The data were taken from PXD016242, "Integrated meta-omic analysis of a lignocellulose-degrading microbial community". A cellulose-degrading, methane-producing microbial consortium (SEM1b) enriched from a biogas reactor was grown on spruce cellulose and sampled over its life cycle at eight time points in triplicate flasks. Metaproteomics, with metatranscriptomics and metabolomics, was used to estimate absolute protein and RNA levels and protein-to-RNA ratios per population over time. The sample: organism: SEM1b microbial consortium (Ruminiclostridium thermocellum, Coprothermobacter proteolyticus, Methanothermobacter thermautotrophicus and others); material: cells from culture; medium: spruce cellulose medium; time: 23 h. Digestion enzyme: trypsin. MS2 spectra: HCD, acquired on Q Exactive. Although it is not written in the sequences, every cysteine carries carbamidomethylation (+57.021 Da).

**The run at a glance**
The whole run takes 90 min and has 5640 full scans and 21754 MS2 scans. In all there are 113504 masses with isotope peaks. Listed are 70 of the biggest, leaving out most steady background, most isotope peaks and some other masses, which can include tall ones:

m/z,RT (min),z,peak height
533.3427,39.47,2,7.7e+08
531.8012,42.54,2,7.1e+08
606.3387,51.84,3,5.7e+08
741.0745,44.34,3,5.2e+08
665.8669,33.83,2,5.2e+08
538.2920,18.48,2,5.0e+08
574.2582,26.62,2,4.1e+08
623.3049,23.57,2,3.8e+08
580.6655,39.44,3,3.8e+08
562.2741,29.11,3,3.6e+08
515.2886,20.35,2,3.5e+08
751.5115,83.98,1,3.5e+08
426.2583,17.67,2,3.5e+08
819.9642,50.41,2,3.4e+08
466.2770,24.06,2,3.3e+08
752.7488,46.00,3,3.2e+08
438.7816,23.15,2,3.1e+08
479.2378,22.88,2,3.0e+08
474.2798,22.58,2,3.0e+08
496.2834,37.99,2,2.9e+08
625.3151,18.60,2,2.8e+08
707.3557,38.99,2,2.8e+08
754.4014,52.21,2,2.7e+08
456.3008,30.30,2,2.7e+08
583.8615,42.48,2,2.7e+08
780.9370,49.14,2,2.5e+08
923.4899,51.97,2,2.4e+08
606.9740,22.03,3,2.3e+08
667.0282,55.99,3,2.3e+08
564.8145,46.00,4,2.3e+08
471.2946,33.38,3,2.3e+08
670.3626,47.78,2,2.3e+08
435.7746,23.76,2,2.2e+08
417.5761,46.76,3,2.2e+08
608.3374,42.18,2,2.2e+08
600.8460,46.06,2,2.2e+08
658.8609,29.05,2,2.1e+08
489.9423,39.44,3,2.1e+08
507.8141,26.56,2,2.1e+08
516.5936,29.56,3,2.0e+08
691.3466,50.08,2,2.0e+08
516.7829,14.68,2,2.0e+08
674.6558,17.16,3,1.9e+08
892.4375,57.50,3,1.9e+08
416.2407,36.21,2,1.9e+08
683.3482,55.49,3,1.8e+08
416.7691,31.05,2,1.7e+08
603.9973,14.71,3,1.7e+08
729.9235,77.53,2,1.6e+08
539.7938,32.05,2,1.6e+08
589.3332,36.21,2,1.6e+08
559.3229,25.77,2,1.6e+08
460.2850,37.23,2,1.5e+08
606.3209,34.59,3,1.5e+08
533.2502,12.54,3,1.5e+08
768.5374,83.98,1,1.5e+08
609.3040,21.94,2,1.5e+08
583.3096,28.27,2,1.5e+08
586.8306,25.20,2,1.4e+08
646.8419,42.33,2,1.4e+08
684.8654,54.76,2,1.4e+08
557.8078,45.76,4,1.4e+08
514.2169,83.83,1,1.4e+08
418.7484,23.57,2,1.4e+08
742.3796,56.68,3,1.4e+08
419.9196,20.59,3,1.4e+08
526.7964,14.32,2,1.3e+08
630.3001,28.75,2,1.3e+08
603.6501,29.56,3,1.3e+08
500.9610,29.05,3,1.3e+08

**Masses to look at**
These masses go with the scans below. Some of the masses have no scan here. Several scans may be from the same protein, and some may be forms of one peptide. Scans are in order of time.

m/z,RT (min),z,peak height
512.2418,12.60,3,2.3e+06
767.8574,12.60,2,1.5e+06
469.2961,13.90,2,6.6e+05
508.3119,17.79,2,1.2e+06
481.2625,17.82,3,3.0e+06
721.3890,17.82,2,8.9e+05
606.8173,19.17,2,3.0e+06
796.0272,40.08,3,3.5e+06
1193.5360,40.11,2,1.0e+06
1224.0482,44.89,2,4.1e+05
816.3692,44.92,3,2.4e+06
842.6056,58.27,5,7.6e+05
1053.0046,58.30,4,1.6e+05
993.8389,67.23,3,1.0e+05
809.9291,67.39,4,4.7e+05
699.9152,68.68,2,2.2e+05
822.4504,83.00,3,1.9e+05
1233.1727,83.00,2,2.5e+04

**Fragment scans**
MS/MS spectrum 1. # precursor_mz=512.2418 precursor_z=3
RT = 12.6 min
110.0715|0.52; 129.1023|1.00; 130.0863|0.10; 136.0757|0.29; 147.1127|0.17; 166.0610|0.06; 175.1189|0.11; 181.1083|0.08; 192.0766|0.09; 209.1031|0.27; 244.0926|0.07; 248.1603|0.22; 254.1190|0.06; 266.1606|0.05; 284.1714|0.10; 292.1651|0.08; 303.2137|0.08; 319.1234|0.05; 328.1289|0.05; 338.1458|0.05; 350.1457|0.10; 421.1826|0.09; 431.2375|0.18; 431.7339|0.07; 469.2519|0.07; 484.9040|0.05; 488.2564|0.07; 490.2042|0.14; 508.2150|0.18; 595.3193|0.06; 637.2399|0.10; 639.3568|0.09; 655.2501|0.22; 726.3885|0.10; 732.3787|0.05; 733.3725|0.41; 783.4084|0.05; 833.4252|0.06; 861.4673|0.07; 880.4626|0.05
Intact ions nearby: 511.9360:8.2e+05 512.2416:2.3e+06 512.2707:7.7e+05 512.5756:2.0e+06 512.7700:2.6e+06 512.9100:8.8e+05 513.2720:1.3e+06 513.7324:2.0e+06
Ranked matches:
- [Gln->pyro-Glu]-QTHASM[Oxidation]PGSGINAHK | 99%
Protein: Succinyl-diaminopimelate desuccinylase (COPRO5265_0246, B5Y767, Coprothermobacter proteolyticus)
What each peak is:
110.0715|0.52 = H immonium; 129.1023|1.00 = y1-H2O; 130.0863|0.10 = y1-NH3; 136.0757|0.29 = none; 147.1127|0.17 = y1; 166.0610|0.06 = none; 175.1189|0.11 = none; 181.1083|0.08 = none; 192.0766|0.09 = none; 209.1031|0.27 = none; 244.0926|0.07 = none; 248.1603|0.22 = none; 254.1190|0.06 = none; 266.1606|0.05 = y2-H2O; 284.1714|0.10 = y2; 292.1651|0.08 = none; 303.2137|0.08 = none; 319.1234|0.05 = b6-H2O²⁺; 328.1289|0.05 = b6²⁺; 338.1458|0.05 = none; 350.1457|0.10 = b3; 421.1826|0.09 = b4; 431.2375|0.18 = none; 431.7339|0.07 = y9-H2O²⁺; 469.2519|0.07 = y4; 484.9040|0.05 = none; 488.2564|0.07 = none; 490.2042|0.14 = b5-H2O; 508.2150|0.18 = b5; 595.3193|0.06 = none; 637.2399|0.10 = b6-H2O; 639.3568|0.09 = y6; 655.2501|0.22 = b6; 726.3885|0.10 = y7; 732.3787|0.05 = none; 733.3725|0.41 = none; 783.4084|0.05 = y8; 833.4252|0.06 = none; 861.4673|0.07 = none; 880.4626|0.05 = y9

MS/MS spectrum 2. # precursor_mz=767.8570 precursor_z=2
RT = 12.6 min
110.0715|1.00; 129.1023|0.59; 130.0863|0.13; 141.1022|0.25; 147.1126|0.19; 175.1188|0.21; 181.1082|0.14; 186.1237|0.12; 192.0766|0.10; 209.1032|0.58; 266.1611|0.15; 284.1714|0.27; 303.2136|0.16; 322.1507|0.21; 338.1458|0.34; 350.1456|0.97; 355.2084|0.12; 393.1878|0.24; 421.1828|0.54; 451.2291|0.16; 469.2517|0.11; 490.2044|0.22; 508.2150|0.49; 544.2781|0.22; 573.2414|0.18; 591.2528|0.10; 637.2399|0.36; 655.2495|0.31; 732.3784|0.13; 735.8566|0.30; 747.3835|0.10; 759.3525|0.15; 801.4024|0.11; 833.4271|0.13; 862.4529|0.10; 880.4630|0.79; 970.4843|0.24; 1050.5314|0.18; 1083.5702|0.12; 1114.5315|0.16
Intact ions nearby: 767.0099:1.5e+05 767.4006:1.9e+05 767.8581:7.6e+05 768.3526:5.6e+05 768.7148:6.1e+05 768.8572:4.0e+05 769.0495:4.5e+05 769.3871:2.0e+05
Same neutral mass as scan 1, in a different charge state and at about the same time. Shared peaks include scan 1's b3, b4, b5, b6, y1, y2, y4 and y9.
Ranked matches:
- [Gln->pyro-Glu]-QTHASM[Oxidation]PGSGINAHK | 99%
Protein: Succinyl-diaminopimelate desuccinylase (COPRO5265_0246, B5Y767, Coprothermobacter proteolyticus)
What each peak is:
110.0715|1.00 = H immonium; 129.1023|0.59 = y1-H2O; 130.0863|0.13 = y1-NH3; 141.1022|0.25 = none; 147.1126|0.19 = y1; 175.1188|0.21 = none; 181.1082|0.14 = internal HA-CO; 186.1237|0.12 = none; 192.0766|0.10 = none; 209.1032|0.58 = internal HA; 266.1611|0.15 = y2-H2O; 284.1714|0.27 = y2; 303.2136|0.16 = none; 322.1507|0.21 = a3; 338.1458|0.34 = none; 350.1456|0.97 = b3; 355.2084|0.12 = y3; 393.1878|0.24 = a4; 421.1828|0.54 = b4; 451.2291|0.16 = none; 469.2517|0.11 = y4; 490.2044|0.22 = b5-H2O; 508.2150|0.49 = b5; 544.2781|0.22 = none; 573.2414|0.18 = none; 591.2528|0.10 = b6-CH4SO; 637.2399|0.36 = b6-H2O; 655.2495|0.31 = b6; 732.3784|0.13 = none; 735.8566|0.30 = prec-CH4SO²⁺; 747.3835|0.10 = none; 759.3525|0.15 = none; 801.4024|0.11 = none; 833.4271|0.13 = none; 862.4529|0.10 = y9-H2O; 880.4630|0.79 = y9; 970.4843|0.24 = none; 1050.5314|0.18 = y11-CH4SO; 1083.5702|0.12 = none; 1114.5315|0.16 = y11

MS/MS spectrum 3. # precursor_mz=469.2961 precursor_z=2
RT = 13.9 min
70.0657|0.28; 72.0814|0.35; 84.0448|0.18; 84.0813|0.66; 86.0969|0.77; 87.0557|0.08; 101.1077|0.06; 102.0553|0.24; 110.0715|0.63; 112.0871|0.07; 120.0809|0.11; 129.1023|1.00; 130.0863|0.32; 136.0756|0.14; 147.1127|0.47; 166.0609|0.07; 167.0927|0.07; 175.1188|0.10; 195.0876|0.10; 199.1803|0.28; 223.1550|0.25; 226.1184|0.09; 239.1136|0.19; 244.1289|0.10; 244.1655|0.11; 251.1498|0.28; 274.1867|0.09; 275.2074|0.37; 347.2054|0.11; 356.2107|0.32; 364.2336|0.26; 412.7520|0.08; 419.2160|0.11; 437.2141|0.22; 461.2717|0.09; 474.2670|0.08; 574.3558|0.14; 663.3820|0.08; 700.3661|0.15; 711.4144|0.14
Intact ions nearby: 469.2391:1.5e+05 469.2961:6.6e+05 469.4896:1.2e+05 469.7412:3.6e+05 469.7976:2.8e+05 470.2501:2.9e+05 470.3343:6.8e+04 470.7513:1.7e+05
Ranked matches:
- LLHIADKK | 99%
Protein: Cell division protein FtsZ (ftsZ, L7VUA2, Thermoclostridium stercorarium)
What each peak is:
70.0657|0.28 = none; 72.0814|0.35 = none; 84.0448|0.18 = none; 84.0813|0.66 = K-NH3 immonium; 86.0969|0.77 = L/I immonium; 87.0557|0.08 = none; 101.1077|0.06 = K immonium; 102.0553|0.24 = none; 110.0715|0.63 = H immonium; 112.0871|0.07 = none; 120.0809|0.11 = none; 129.1023|1.00 = y1-H2O; 130.0863|0.32 = y1-NH3; 136.0756|0.14 = none; 147.1127|0.47 = y1; 166.0609|0.07 = none; 167.0927|0.07 = none; 175.1188|0.10 = none; 195.0876|0.10 = none; 199.1803|0.28 = a2; 223.1550|0.25 = internal LH-CO; 226.1184|0.09 = none; 239.1136|0.19 = none; 244.1289|0.10 = internal DK; 244.1655|0.11 = none; 251.1498|0.28 = internal LH; 274.1867|0.09 = none; 275.2074|0.37 = y2; 347.2054|0.11 = y6-H2O²⁺; 356.2107|0.32 = y6²⁺; 364.2336|0.26 = b3; 412.7520|0.08 = y7²⁺; 419.2160|0.11 = none; 437.2141|0.22 = internal HIAD; 461.2717|0.09 = y4; 474.2670|0.08 = none; 574.3558|0.14 = y5; 663.3820|0.08 = b6; 700.3661|0.15 = none; 711.4144|0.14 = y6

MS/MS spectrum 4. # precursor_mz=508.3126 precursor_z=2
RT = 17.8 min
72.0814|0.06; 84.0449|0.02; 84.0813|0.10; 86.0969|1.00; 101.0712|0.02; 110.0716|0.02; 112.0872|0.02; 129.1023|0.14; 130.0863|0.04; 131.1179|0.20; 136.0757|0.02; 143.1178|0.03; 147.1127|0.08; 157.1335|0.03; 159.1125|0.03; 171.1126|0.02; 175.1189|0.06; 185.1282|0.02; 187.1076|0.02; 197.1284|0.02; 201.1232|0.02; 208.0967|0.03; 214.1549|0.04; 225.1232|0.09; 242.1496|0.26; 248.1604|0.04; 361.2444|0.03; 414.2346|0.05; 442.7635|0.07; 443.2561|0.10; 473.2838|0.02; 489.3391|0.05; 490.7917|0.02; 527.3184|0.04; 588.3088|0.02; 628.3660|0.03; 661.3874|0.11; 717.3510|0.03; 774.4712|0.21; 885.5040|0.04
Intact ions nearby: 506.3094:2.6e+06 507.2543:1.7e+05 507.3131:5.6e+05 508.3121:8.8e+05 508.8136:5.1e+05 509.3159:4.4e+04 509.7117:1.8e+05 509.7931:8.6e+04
Ranked matches:
- IQIGDKLTK | 99%
Protein: Cell division protein FtsZ (ftsZ, L7VUA2, Thermoclostridium stercorarium)
What each peak is:
72.0814|0.06 = none; 84.0449|0.02 = Q-NH3 immonium; 84.0813|0.10 = K-NH3 immonium; 86.0969|1.00 = L/I immonium; 101.0712|0.02 = Q immonium; 110.0716|0.02 = none; 112.0872|0.02 = none; 129.1023|0.14 = y1-H2O; 130.0863|0.04 = y1-NH3; 131.1179|0.20 = none; 136.0757|0.02 = none; 143.1178|0.03 = internal IG-CO; 147.1127|0.08 = y1; 157.1335|0.03 = none; 159.1125|0.03 = none; 171.1126|0.02 = internal IG; 175.1189|0.06 = none; 185.1282|0.02 = none; 187.1076|0.02 = none; 197.1284|0.02 = none; 201.1232|0.02 = none; 208.0967|0.03 = none; 214.1549|0.04 = a2; 225.1232|0.09 = b2-NH3; 242.1496|0.26 = b2; 248.1604|0.04 = y2; 361.2444|0.03 = y3; 414.2346|0.05 = internal IGDK; 442.7635|0.07 = y8-H2O²⁺; 443.2561|0.10 = y8-NH3²⁺; 473.2838|0.02 = none; 489.3391|0.05 = y4; 490.7917|0.02 = none; 527.3184|0.04 = none; 588.3088|0.02 = none; 628.3660|0.03 = none; 661.3874|0.11 = y6; 717.3510|0.03 = none; 774.4712|0.21 = y7; 885.5040|0.04 = y8-NH3

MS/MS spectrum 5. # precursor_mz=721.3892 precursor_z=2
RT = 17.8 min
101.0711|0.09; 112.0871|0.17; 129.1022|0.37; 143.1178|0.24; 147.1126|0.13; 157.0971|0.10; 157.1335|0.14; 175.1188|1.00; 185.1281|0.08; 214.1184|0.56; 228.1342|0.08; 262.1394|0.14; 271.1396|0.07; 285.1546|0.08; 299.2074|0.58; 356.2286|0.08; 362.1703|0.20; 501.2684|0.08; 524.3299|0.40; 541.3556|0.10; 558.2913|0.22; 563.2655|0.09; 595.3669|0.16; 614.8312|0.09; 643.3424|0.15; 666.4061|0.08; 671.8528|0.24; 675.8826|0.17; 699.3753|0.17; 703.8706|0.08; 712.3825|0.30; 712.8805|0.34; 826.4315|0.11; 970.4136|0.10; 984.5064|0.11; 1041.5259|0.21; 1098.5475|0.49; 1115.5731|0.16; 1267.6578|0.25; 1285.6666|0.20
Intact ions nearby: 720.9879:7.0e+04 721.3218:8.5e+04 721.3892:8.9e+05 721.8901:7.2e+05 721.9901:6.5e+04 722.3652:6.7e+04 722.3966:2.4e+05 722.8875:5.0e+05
Ranked matches:
- VGGIGGGTCAAPLRR | 99%
Protein: Succinyl-diaminopimelate desuccinylase (COPRO5265_0246, B5Y767, Coprothermobacter proteolyticus)
What each peak is:
101.0711|0.09 = none; 112.0871|0.17 = R-NH3 immonium; 129.1022|0.37 = a2; 143.1178|0.24 = none; 147.1126|0.13 = none; 157.0971|0.10 = b2; 157.1335|0.14 = none; 175.1188|1.00 = y1; 185.1281|0.08 = none; 214.1184|0.56 = b3; 228.1342|0.08 = internal GGI; 262.1394|0.14 = none; 271.1396|0.07 = none; 285.1546|0.08 = internal GGIG; 299.2074|0.58 = none; 356.2286|0.08 = none; 362.1703|0.20 = none; 501.2684|0.08 = y9²⁺; 524.3299|0.40 = y4-NH3; 541.3556|0.10 = y4; 558.2913|0.22 = y11²⁺; 563.2655|0.09 = none; 595.3669|0.16 = y5-NH3; 614.8312|0.09 = y12²⁺; 643.3424|0.15 = y13²⁺; 666.4061|0.08 = y6-NH3; 671.8528|0.24 = y14²⁺; 675.8826|0.17 = none; 699.3753|0.17 = none; 703.8706|0.08 = none; 712.3825|0.30 = prec-H2O²⁺; 712.8805|0.34 = prec-NH3²⁺; 826.4315|0.11 = y7-NH3; 970.4136|0.10 = none; 984.5064|0.11 = y9-NH3; 1041.5259|0.21 = y10-NH3; 1098.5475|0.49 = y11-NH3; 1115.5731|0.16 = y11; 1267.6578|0.25 = b14; 1285.6666|0.20 = y13

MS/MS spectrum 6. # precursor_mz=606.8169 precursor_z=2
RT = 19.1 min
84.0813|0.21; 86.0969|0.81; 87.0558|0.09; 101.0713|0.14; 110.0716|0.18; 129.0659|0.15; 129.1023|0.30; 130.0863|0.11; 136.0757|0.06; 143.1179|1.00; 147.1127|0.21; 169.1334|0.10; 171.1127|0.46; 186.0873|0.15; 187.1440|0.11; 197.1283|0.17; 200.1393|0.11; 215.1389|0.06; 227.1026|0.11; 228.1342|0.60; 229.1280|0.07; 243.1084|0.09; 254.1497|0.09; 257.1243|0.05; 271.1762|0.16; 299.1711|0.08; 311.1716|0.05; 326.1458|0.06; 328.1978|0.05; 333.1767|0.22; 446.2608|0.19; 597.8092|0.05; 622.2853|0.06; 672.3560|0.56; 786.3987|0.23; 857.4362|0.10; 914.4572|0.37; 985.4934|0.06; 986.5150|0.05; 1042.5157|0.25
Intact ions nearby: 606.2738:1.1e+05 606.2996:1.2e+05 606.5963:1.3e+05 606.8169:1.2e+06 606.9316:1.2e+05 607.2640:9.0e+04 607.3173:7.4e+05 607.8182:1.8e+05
Ranked matches:
- GLGAGANPEIGEK | 99%
Protein: Cell division protein FtsZ (ftsZ, L7VUA2, Thermoclostridium stercorarium)
What each peak is:
84.0813|0.21 = K-NH3 immonium; 86.0969|0.81 = L/I immonium; 87.0558|0.09 = N immonium; 101.0713|0.14 = internal GA-CO; 110.0716|0.18 = none; 129.0659|0.15 = internal GA; 129.1023|0.30 = y1-H2O; 130.0863|0.11 = y1-NH3; 136.0757|0.06 = none; 143.1179|1.00 = a2; 147.1127|0.21 = y1; 169.1334|0.10 = none; 171.1127|0.46 = b2; 186.0873|0.15 = internal AN; 187.1440|0.11 = none; 197.1283|0.17 = none; 200.1393|0.11 = a3; 215.1389|0.06 = none; 227.1026|0.11 = internal PE; 228.1342|0.60 = b3; 229.1280|0.07 = none; 243.1084|0.09 = internal GAN; 254.1497|0.09 = none; 257.1243|0.05 = internal GAGA; 271.1762|0.16 = a4; 299.1711|0.08 = b4; 311.1716|0.05 = none; 326.1458|0.06 = none; 328.1978|0.05 = none; 333.1767|0.22 = y3; 446.2608|0.19 = y4; 597.8092|0.05 = prec-H2O²⁺; 622.2853|0.06 = none; 672.3560|0.56 = y6; 786.3987|0.23 = y7; 857.4362|0.10 = y8; 914.4572|0.37 = y9; 985.4934|0.06 = y10; 986.5150|0.05 = none; 1042.5157|0.25 = y11

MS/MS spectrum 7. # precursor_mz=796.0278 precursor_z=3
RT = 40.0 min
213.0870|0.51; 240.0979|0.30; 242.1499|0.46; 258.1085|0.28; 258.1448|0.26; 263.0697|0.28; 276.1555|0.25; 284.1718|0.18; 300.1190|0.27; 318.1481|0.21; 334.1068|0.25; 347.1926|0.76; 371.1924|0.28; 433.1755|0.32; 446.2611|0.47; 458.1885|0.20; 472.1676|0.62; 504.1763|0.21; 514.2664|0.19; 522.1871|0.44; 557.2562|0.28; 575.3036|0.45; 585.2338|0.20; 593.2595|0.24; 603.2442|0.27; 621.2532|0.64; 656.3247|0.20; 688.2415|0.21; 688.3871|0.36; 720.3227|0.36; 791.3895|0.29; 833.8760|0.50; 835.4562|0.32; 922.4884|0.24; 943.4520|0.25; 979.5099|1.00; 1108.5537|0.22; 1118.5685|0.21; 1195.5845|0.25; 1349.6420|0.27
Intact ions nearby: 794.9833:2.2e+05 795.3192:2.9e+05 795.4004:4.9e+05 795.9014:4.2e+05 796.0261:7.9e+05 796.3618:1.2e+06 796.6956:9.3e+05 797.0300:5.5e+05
Ranked matches:
- STDM[Oxidation]AVVPDSGDSEGSFIEVAEK | 99%
Protein: Succinyl-diaminopimelate desuccinylase (COPRO5265_0246, B5Y767, Coprothermobacter proteolyticus)
What each peak is:
213.0870|0.51 = internal PD; 240.0979|0.30 = none; 242.1499|0.46 = none; 258.1085|0.28 = none; 258.1448|0.26 = y2-H2O; 263.0697|0.28 = internal DM[Oxidation]; 276.1555|0.25 = y2; 284.1718|0.18 = none; 300.1190|0.27 = internal PDS; 318.1481|0.21 = internal M[Oxidation]AV; 334.1068|0.25 = internal DM[Oxidation]A; 347.1926|0.76 = y3; 371.1924|0.28 = none; 433.1755|0.32 = internal DM[Oxidation]AV; 446.2611|0.47 = y4; 458.1885|0.20 = b5-CH4SO; 472.1676|0.62 = internal PDSGD; 504.1763|0.21 = b5-H2O; 514.2664|0.19 = none; 522.1871|0.44 = b5; 557.2562|0.28 = b6-CH4SO; 575.3036|0.45 = y5; 585.2338|0.20 = none; 593.2595|0.24 = a6; 603.2442|0.27 = b6-H2O; 621.2532|0.64 = b6; 656.3247|0.20 = b7-CH4SO; 688.2415|0.21 = none; 688.3871|0.36 = y6; 720.3227|0.36 = b7; 791.3895|0.29 = none; 833.8760|0.50 = y16²⁺; 835.4562|0.32 = y7; 922.4884|0.24 = y8; 943.4520|0.25 = none; 979.5099|1.00 = y9; 1108.5537|0.22 = y10; 1118.5685|0.21 = none; 1195.5845|0.25 = y11; 1349.6420|0.27 = none

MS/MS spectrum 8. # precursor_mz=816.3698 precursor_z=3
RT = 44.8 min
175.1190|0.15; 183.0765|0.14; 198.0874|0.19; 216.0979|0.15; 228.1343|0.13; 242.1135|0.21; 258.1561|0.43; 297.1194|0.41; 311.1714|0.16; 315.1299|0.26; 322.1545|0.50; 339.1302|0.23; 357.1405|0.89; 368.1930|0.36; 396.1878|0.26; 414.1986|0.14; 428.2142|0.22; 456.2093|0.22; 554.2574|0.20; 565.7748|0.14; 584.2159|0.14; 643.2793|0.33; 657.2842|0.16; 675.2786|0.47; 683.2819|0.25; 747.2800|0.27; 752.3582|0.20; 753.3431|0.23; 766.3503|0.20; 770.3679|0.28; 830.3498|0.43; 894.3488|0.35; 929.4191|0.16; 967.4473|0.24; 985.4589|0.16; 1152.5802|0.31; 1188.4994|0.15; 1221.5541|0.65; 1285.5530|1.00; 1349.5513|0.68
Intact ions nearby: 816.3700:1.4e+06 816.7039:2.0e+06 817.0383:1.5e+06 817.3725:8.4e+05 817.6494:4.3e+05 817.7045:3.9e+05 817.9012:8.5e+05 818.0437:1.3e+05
Ranked matches:
- EANVENINTIPGSDVFYM[Oxidation]DM[Oxidation]R | 99%
Protein: Succinyl-diaminopimelate desuccinylase (COPRO5265_0246, B5Y767, Coprothermobacter proteolyticus)
What each peak is:
175.1190|0.15 = y1; 183.0765|0.14 = b2-H2O; 198.0874|0.19 = internal NT-H2O; 216.0979|0.15 = internal NT; 228.1343|0.13 = internal NI; 242.1135|0.21 = internal PGS; 258.1561|0.43 = y2-CH4SO; 297.1194|0.41 = b3-H2O; 311.1714|0.16 = none; 315.1299|0.26 = b3; 322.1545|0.50 = y2; 339.1302|0.23 = none; 357.1405|0.89 = internal PGSD; 368.1930|0.36 = none; 396.1878|0.26 = b4-H2O; 414.1986|0.14 = b4; 428.2142|0.22 = none; 456.2093|0.22 = internal PGSDV; 554.2574|0.20 = none; 565.7748|0.14 = none; 584.2159|0.14 = y4; 643.2793|0.33 = y11-CH4SO²⁺; 657.2842|0.16 = b6; 675.2786|0.47 = y11²⁺; 683.2819|0.25 = y5-CH4SO; 747.2800|0.27 = y5; 752.3582|0.20 = b7-H2O; 753.3431|0.23 = b7-NH3; 766.3503|0.20 = none; 770.3679|0.28 = b7; 830.3498|0.43 = y6-CH4SO; 894.3488|0.35 = y6; 929.4191|0.16 = y7-CH4SO; 967.4473|0.24 = b9-H2O; 985.4589|0.16 = b9; 1152.5802|0.31 = none; 1188.4994|0.15 = y10-CH4SO; 1221.5541|0.65 = none; 1285.5530|1.00 = y11-CH4SO; 1349.5513|0.68 = y11

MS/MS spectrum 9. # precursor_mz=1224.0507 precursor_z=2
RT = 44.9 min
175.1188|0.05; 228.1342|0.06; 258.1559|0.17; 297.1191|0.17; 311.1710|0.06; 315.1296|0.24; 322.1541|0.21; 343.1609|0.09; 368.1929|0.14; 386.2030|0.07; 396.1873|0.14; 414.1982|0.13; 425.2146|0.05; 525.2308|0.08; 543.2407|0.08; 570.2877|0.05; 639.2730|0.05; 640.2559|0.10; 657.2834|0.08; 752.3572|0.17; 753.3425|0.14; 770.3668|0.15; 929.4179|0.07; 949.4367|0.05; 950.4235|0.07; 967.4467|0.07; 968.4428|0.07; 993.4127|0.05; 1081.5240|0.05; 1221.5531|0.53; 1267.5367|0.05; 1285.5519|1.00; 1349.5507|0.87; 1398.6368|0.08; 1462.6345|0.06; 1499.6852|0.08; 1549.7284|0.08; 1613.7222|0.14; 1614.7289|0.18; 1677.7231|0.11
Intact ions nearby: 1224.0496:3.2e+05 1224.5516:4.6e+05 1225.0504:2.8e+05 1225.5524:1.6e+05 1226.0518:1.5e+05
Same neutral mass as scan 8, in a different charge state and at about the same time. Recurring here: scan 8's b3, b4, b6, b7, y1, y2 and y11.
Ranked matches:
- EANVENINTIPGSDVFYM[Oxidation]DM[Oxidation]R | 99%
Protein: Succinyl-diaminopimelate desuccinylase (COPRO5265_0246, B5Y767, Coprothermobacter proteolyticus)
What each peak is:
175.1188|0.05 = y1; 228.1342|0.06 = internal NI; 258.1559|0.17 = y2-CH4SO; 297.1191|0.17 = b3-H2O; 311.1710|0.06 = none; 315.1296|0.24 = b3; 322.1541|0.21 = y2; 343.1609|0.09 = internal NVE; 368.1929|0.14 = none; 386.2030|0.07 = a4; 396.1873|0.14 = b4-H2O; 414.1982|0.13 = b4; 425.2146|0.05 = none; 525.2308|0.08 = b5-H2O; 543.2407|0.08 = b5; 570.2877|0.05 = none; 639.2730|0.05 = b6-H2O; 640.2559|0.10 = b6-NH3; 657.2834|0.08 = b6; 752.3572|0.17 = b7-H2O; 753.3425|0.14 = b7-NH3; 770.3668|0.15 = b7; 929.4179|0.07 = y7-CH4SO; 949.4367|0.05 = none; 950.4235|0.07 = none; 967.4467|0.07 = b9-H2O; 968.4428|0.07 = b9-H2O isotope; 993.4127|0.05 = y7; 1081.5240|0.05 = b10-NH3; 1221.5531|0.53 = none; 1267.5367|0.05 = none; 1285.5519|1.00 = y11-CH4SO; 1349.5507|0.87 = y11; 1398.6368|0.08 = y12-CH4SO; 1462.6345|0.06 = y12; 1499.6852|0.08 = y13-CH4SO; 1549.7284|0.08 = none; 1613.7222|0.14 = y14-CH4SO; 1614.7289|0.18 = y14-CH4SO isotope; 1677.7231|0.11 = y14

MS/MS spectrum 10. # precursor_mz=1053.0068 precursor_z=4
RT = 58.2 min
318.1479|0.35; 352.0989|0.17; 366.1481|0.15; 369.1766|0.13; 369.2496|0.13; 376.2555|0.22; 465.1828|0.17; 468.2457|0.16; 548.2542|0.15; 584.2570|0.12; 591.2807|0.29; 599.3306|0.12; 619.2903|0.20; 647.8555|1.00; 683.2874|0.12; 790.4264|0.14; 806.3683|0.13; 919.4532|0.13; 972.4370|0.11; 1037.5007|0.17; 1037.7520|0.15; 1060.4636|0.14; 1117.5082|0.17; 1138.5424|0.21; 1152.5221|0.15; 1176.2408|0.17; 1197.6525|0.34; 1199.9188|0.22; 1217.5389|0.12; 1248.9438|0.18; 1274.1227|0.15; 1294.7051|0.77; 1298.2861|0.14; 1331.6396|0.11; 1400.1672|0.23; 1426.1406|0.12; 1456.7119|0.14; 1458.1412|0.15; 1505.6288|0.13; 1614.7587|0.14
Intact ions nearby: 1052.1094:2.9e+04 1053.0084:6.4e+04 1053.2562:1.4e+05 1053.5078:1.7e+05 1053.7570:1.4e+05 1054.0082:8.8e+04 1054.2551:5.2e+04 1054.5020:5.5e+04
Ranked matches:
- IGM[Oxidation]M[Oxidation]FALSVDEALHDNFSDRDELFEPPFSTFEITKK | 90%
Protein: Succinyl-diaminopimelate desuccinylase (COPRO5265_0246, B5Y767, Coprothermobacter proteolyticus)
What each peak is:
318.1479|0.35 = b3; 352.0989|0.17 = internal GM[Oxidation]M[Oxidation]; 366.1481|0.15 = internal M[Oxidation]FA; 369.1766|0.13 = none; 369.2496|0.13 = none; 376.2555|0.22 = y3; 465.1828|0.17 = b4; 468.2457|0.16 = none; 548.2542|0.15 = b5-CH4SO; 584.2570|0.12 = none; 591.2807|0.29 = none; 599.3306|0.12 = y10²⁺; 619.2903|0.20 = b6-CH4SO; 647.8555|1.00 = y11²⁺; 683.2874|0.12 = b6; 790.4264|0.14 = none; 806.3683|0.13 = none; 919.4532|0.13 = none; 972.4370|0.11 = b25³⁺; 1037.5007|0.17 = none; 1037.7520|0.15 = none; 1060.4636|0.14 = none; 1117.5082|0.17 = none; 1138.5424|0.21 = y29³⁺; 1152.5221|0.15 = none; 1176.2408|0.17 = y30³⁺; 1197.6525|0.34 = y10; 1199.9188|0.22 = y31³⁺; 1217.5389|0.12 = none; 1248.9438|0.18 = y32³⁺; 1274.1227|0.15 = y21²⁺; 1294.7051|0.77 = y11; 1298.2861|0.14 = none; 1331.6396|0.11 = y22²⁺; 1400.1672|0.23 = y23²⁺; 1426.1406|0.12 = none; 1456.7119|0.14 = y24²⁺; 1458.1412|0.15 = b25²⁺; 1505.6288|0.13 = none; 1614.7587|0.14 = none

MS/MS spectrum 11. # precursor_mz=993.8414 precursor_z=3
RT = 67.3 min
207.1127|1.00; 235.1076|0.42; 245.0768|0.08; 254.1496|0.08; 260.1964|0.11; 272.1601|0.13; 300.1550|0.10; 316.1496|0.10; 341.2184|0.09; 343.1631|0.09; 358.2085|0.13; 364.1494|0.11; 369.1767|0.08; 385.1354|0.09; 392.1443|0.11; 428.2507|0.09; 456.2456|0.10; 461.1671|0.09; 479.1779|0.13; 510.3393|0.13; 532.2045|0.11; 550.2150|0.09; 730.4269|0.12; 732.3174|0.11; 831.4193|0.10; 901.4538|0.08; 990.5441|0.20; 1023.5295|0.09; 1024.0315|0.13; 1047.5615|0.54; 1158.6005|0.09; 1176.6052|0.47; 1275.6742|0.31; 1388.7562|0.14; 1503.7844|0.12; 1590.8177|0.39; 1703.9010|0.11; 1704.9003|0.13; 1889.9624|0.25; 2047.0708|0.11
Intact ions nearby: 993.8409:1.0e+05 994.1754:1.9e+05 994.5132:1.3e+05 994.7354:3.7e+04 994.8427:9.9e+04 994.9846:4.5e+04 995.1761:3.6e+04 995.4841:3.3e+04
Ranked matches:
- SFEDASLALGVGEISDLVEGPYGYHIIK | 99%
Protein: PpiC-type peptidyl-prolyl cis-trans isomerase (Cthe_0555, A3DCW2, Acetivibrio thermocellus)
What each peak is:
207.1127|1.00 = a2; 235.1076|0.42 = b2; 245.0768|0.08 = internal ED; 254.1496|0.08 = internal ASL-H2O; 260.1964|0.11 = y2; 272.1601|0.13 = internal ASL; 300.1550|0.10 = internal GEI; 316.1496|0.10 = internal ISD; 341.2184|0.09 = internal ALGV; 343.1631|0.09 = internal GVGE; 358.2085|0.13 = none; 364.1494|0.11 = b3; 369.1767|0.08 = none; 385.1354|0.09 = none; 392.1443|0.11 = internal FED; 428.2507|0.09 = none; 456.2456|0.10 = none; 461.1671|0.09 = b4-H2O; 479.1779|0.13 = b4; 510.3393|0.13 = y4; 532.2045|0.11 = b5-H2O; 550.2150|0.09 = b5; 730.4269|0.12 = y6; 732.3174|0.11 = b7-H2O; 831.4193|0.10 = none; 901.4538|0.08 = none; 990.5441|0.20 = y8; 1023.5295|0.09 = y19²⁺; 1024.0315|0.13 = y19²⁺ isotope; 1047.5615|0.54 = y9; 1158.6005|0.09 = y10-H2O; 1176.6052|0.47 = y10; 1275.6742|0.31 = y11; 1388.7562|0.14 = y12; 1503.7844|0.12 = y13; 1590.8177|0.39 = y14; 1703.9010|0.11 = y15; 1704.9003|0.13 = y15 isotope; 1889.9624|0.25 = y17; 2047.0708|0.11 = none

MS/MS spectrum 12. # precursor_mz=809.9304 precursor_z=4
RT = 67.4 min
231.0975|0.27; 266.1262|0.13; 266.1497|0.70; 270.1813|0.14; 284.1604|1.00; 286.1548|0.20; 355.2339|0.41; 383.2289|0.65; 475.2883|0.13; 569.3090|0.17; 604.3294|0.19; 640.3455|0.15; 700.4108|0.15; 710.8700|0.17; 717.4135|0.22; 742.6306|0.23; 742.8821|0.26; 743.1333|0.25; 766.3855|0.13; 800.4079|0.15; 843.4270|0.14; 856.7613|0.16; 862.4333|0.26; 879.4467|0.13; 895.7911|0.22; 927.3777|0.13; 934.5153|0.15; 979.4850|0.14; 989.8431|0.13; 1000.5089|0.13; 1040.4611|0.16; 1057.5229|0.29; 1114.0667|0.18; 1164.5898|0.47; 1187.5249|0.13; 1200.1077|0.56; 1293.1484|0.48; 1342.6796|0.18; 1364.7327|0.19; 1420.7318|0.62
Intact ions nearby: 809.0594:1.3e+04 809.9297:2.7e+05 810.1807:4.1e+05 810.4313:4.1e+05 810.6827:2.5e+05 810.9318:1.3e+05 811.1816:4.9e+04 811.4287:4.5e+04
Ranked matches:
- VGIPSVVWATIDELAHQPDEYAKIENLTK | 90%
Protein: Succinyl-diaminopimelate desuccinylase (COPRO5265_0246, B5Y767, Coprothermobacter proteolyticus)
What each peak is:
231.0975|0.27 = none; 266.1262|0.13 = internal HQ; 266.1497|0.70 = internal PSV-H2O; 270.1813|0.14 = b3; 284.1604|1.00 = internal PSV; 286.1548|0.20 = internal VW; 355.2339|0.41 = none; 383.2289|0.65 = internal PSVV; 475.2883|0.13 = y4; 569.3090|0.17 = internal PSVVW; 604.3294|0.19 = y5; 640.3455|0.15 = internal PSVVWA; 700.4108|0.15 = none; 710.8700|0.17 = y12²⁺; 717.4135|0.22 = y6; 742.6306|0.23 = y26⁴⁺; 742.8821|0.26 = y26⁴⁺ isotope; 743.1333|0.25 = y26⁴⁺ 2nd isotope; 766.3855|0.13 = y13-NH3²⁺; 800.4079|0.15 = y21³⁺; 843.4270|0.14 = y14²⁺; 856.7613|0.16 = none; 862.4333|0.26 = y22³⁺; 879.4467|0.13 = none; 895.7911|0.22 = none; 927.3777|0.13 = none; 934.5153|0.15 = none; 979.4850|0.14 = none; 989.8431|0.13 = y26³⁺; 1000.5089|0.13 = none; 1040.4611|0.16 = none; 1057.5229|0.29 = y18²⁺; 1114.0667|0.18 = y19²⁺; 1164.5898|0.47 = y20²⁺; 1187.5249|0.13 = none; 1200.1077|0.56 = y21²⁺; 1293.1484|0.48 = y22²⁺; 1342.6796|0.18 = y23²⁺; 1364.7327|0.19 = none; 1420.7318|0.62 = y12

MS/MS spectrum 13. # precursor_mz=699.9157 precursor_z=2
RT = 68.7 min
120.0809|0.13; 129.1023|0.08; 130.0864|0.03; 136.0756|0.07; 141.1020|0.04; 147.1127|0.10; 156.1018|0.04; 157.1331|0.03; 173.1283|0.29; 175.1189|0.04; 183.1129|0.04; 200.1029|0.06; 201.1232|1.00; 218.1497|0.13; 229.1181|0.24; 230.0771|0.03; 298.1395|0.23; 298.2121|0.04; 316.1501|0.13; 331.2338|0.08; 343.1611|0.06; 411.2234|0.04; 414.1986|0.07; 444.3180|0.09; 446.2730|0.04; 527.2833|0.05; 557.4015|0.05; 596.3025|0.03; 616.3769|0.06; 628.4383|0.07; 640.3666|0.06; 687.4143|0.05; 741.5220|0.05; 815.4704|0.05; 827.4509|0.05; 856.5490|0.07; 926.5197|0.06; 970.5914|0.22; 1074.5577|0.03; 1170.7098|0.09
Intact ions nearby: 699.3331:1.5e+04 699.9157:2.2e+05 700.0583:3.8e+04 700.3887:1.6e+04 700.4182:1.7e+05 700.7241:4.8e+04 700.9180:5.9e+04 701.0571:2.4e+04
Ranked matches:
- DISINDLALLIAK | 99%
Protein: NAD-dependent epimerase/dehydratase (Cthe_2220, A3DHJ3, Acetivibrio thermocellus)
What each peak is:
120.0809|0.13 = none; 129.1023|0.08 = y1-H2O; 130.0864|0.03 = y1-NH3; 136.0756|0.07 = none; 141.1020|0.04 = none; 147.1127|0.10 = y1; 156.1018|0.04 = none; 157.1331|0.03 = none; 173.1283|0.29 = none; 175.1189|0.04 = none; 183.1129|0.04 = none; 200.1029|0.06 = none; 201.1232|1.00 = a2; 218.1497|0.13 = y2; 229.1181|0.24 = b2; 230.0771|0.03 = internal ND; 298.1395|0.23 = b3-H2O; 298.2121|0.04 = internal LAL; 316.1501|0.13 = b3; 331.2338|0.08 = y3; 343.1611|0.06 = internal IND; 411.2234|0.04 = b4-H2O; 414.1986|0.07 = internal NDLA; 444.3180|0.09 = y4; 446.2730|0.04 = none; 527.2833|0.05 = none; 557.4015|0.05 = y5; 596.3025|0.03 = none; 616.3769|0.06 = none; 628.4383|0.07 = y6; 640.3666|0.06 = none; 687.4143|0.05 = none; 741.5220|0.05 = y7; 815.4704|0.05 = none; 827.4509|0.05 = none; 856.5490|0.07 = y8; 926.5197|0.06 = none; 970.5914|0.22 = y9; 1074.5577|0.03 = none; 1170.7098|0.09 = y11

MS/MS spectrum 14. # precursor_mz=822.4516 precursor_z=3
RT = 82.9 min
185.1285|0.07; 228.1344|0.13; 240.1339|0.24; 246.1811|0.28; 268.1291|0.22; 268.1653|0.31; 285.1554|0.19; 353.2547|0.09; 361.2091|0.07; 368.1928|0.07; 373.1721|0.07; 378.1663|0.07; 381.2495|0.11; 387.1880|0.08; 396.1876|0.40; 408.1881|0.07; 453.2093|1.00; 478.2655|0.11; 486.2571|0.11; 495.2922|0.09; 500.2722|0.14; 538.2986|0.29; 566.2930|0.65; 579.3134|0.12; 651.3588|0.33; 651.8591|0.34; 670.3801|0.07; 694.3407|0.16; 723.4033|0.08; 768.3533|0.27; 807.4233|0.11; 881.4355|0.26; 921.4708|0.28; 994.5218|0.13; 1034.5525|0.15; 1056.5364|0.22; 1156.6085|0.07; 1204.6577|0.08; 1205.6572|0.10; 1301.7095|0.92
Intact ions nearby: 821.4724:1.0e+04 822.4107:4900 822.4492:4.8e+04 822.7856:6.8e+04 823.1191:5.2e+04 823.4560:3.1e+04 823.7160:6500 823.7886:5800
Ranked matches:
- [Gln->pyro-Glu]-QGVQGISDLIAVPGLINLDFADVK | 99%
Protein: Cell division protein FtsZ (ftsZ, L7VUA2, Thermoclostridium stercorarium)
What each peak is:
185.1285|0.07 = internal IA; 228.1344|0.13 = internal VQ; 240.1339|0.24 = a3; 246.1811|0.28 = y2; 268.1291|0.22 = b3; 268.1653|0.31 = internal AVP; 285.1554|0.19 = internal GVQ; 353.2547|0.09 = none; 361.2091|0.07 = y3; 368.1928|0.07 = a4; 373.1721|0.07 = internal GISD; 378.1663|0.07 = none; 381.2495|0.11 = internal IAVP; 387.1880|0.08 = none; 396.1876|0.40 = b4; 408.1881|0.07 = none; 453.2093|1.00 = b5; 478.2655|0.11 = none; 486.2571|0.11 = none; 495.2922|0.09 = internal PGLIN; 500.2722|0.14 = none; 538.2986|0.29 = a6; 566.2930|0.65 = b6; 579.3134|0.12 = y5; 651.3588|0.33 = y12²⁺; 651.8591|0.34 = y12²⁺ isotope; 670.3801|0.07 = none; 694.3407|0.16 = y6; 723.4033|0.08 = none; 768.3533|0.27 = b8; 807.4233|0.11 = y7; 881.4355|0.26 = b9; 921.4708|0.28 = y8; 994.5218|0.13 = b10; 1034.5525|0.15 = y9; 1056.5364|0.22 = none; 1156.6085|0.07 = none; 1204.6577|0.08 = y11; 1205.6572|0.10 = y11 isotope; 1301.7095|0.92 = y12

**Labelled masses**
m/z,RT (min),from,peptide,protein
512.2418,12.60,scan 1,[Gln->pyro-Glu]-QTHASM[Oxidation]PGSGINAHK,Succinyl-diaminopimelate desuccinylase (B5Y767)
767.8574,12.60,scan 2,[Gln->pyro-Glu]-QTHASM[Oxidation]PGSGINAHK,Succinyl-diaminopimelate desuccinylase (B5Y767)
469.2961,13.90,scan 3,LLHIADKK,ftsZ
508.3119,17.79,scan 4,IQIGDKLTK,ftsZ
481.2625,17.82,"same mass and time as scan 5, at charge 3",VGGIGGGTCAAPLRR,Succinyl-diaminopimelate desuccinylase (B5Y767)
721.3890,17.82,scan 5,VGGIGGGTCAAPLRR,Succinyl-diaminopimelate desuccinylase (B5Y767)
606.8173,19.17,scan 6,GLGAGANPEIGEK,ftsZ
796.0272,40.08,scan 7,STDM[Oxidation]AVVPDSGDSEGSFIEVAEK,Succinyl-diaminopimelate desuccinylase (B5Y767)
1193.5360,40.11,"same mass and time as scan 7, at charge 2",STDM[Oxidation]AVVPDSGDSEGSFIEVAEK,Succinyl-diaminopimelate desuccinylase (B5Y767)
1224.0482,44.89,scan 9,EANVENINTIPGSDVFYM[Oxidation]DM[Oxidation]R,Succinyl-diaminopimelate desuccinylase (B5Y767)
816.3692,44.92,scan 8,EANVENINTIPGSDVFYM[Oxidation]DM[Oxidation]R,Succinyl-diaminopimelate desuccinylase (B5Y767)
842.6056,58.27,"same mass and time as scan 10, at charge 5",IGM[Oxidation]M[Oxidation]FALSVDEALHDNFSDRDELFEPPFSTFEITKK,Succinyl-diaminopimelate desuccinylase (B5Y767)
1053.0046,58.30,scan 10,IGM[Oxidation]M[Oxidation]FALSVDEALHDNFSDRDELFEPPFSTFEITKK,Succinyl-diaminopimelate desuccinylase (B5Y767)
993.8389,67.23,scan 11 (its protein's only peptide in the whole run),SFEDASLALGVGEISDLVEGPYGYHIIK,PpiC-type peptidyl-prolyl cis-trans isomerase (A3DCW2) (rests on one peptide)
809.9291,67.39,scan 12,VGIPSVVWATIDELAHQPDEYAKIENLTK,Succinyl-diaminopimelate desuccinylase (B5Y767)
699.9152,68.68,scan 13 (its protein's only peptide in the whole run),DISINDLALLIAK,NAD-dependent epimerase/dehydratase (A3DHJ3) (rests on one peptide)
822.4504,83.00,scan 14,[Gln->pyro-Glu]-QGVQGISDLIAVPGLINLDFADVK,ftsZ
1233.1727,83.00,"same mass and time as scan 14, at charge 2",[Gln->pyro-Glu]-QGVQGISDLIAVPGLINLDFADVK,ftsZ

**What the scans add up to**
- Scans 1, 2, 5, 7, 8, 9, 10 and 12: 6 peptides of Succinyl-diaminopimelate desuccinylase (COPRO5265_0246, B5Y767, Coprothermobacter proteolyticus). These scans cover residues 177-199, 212-283 and 350-393 of its 406 residues.
- Scans 3, 4, 6 and 14: 4 peptides of Cell division protein FtsZ (ftsZ, L7VUA2, Thermoclostridium stercorarium). These scans cover residues 59-80, 169-176 and 192-215 of its 365 residues.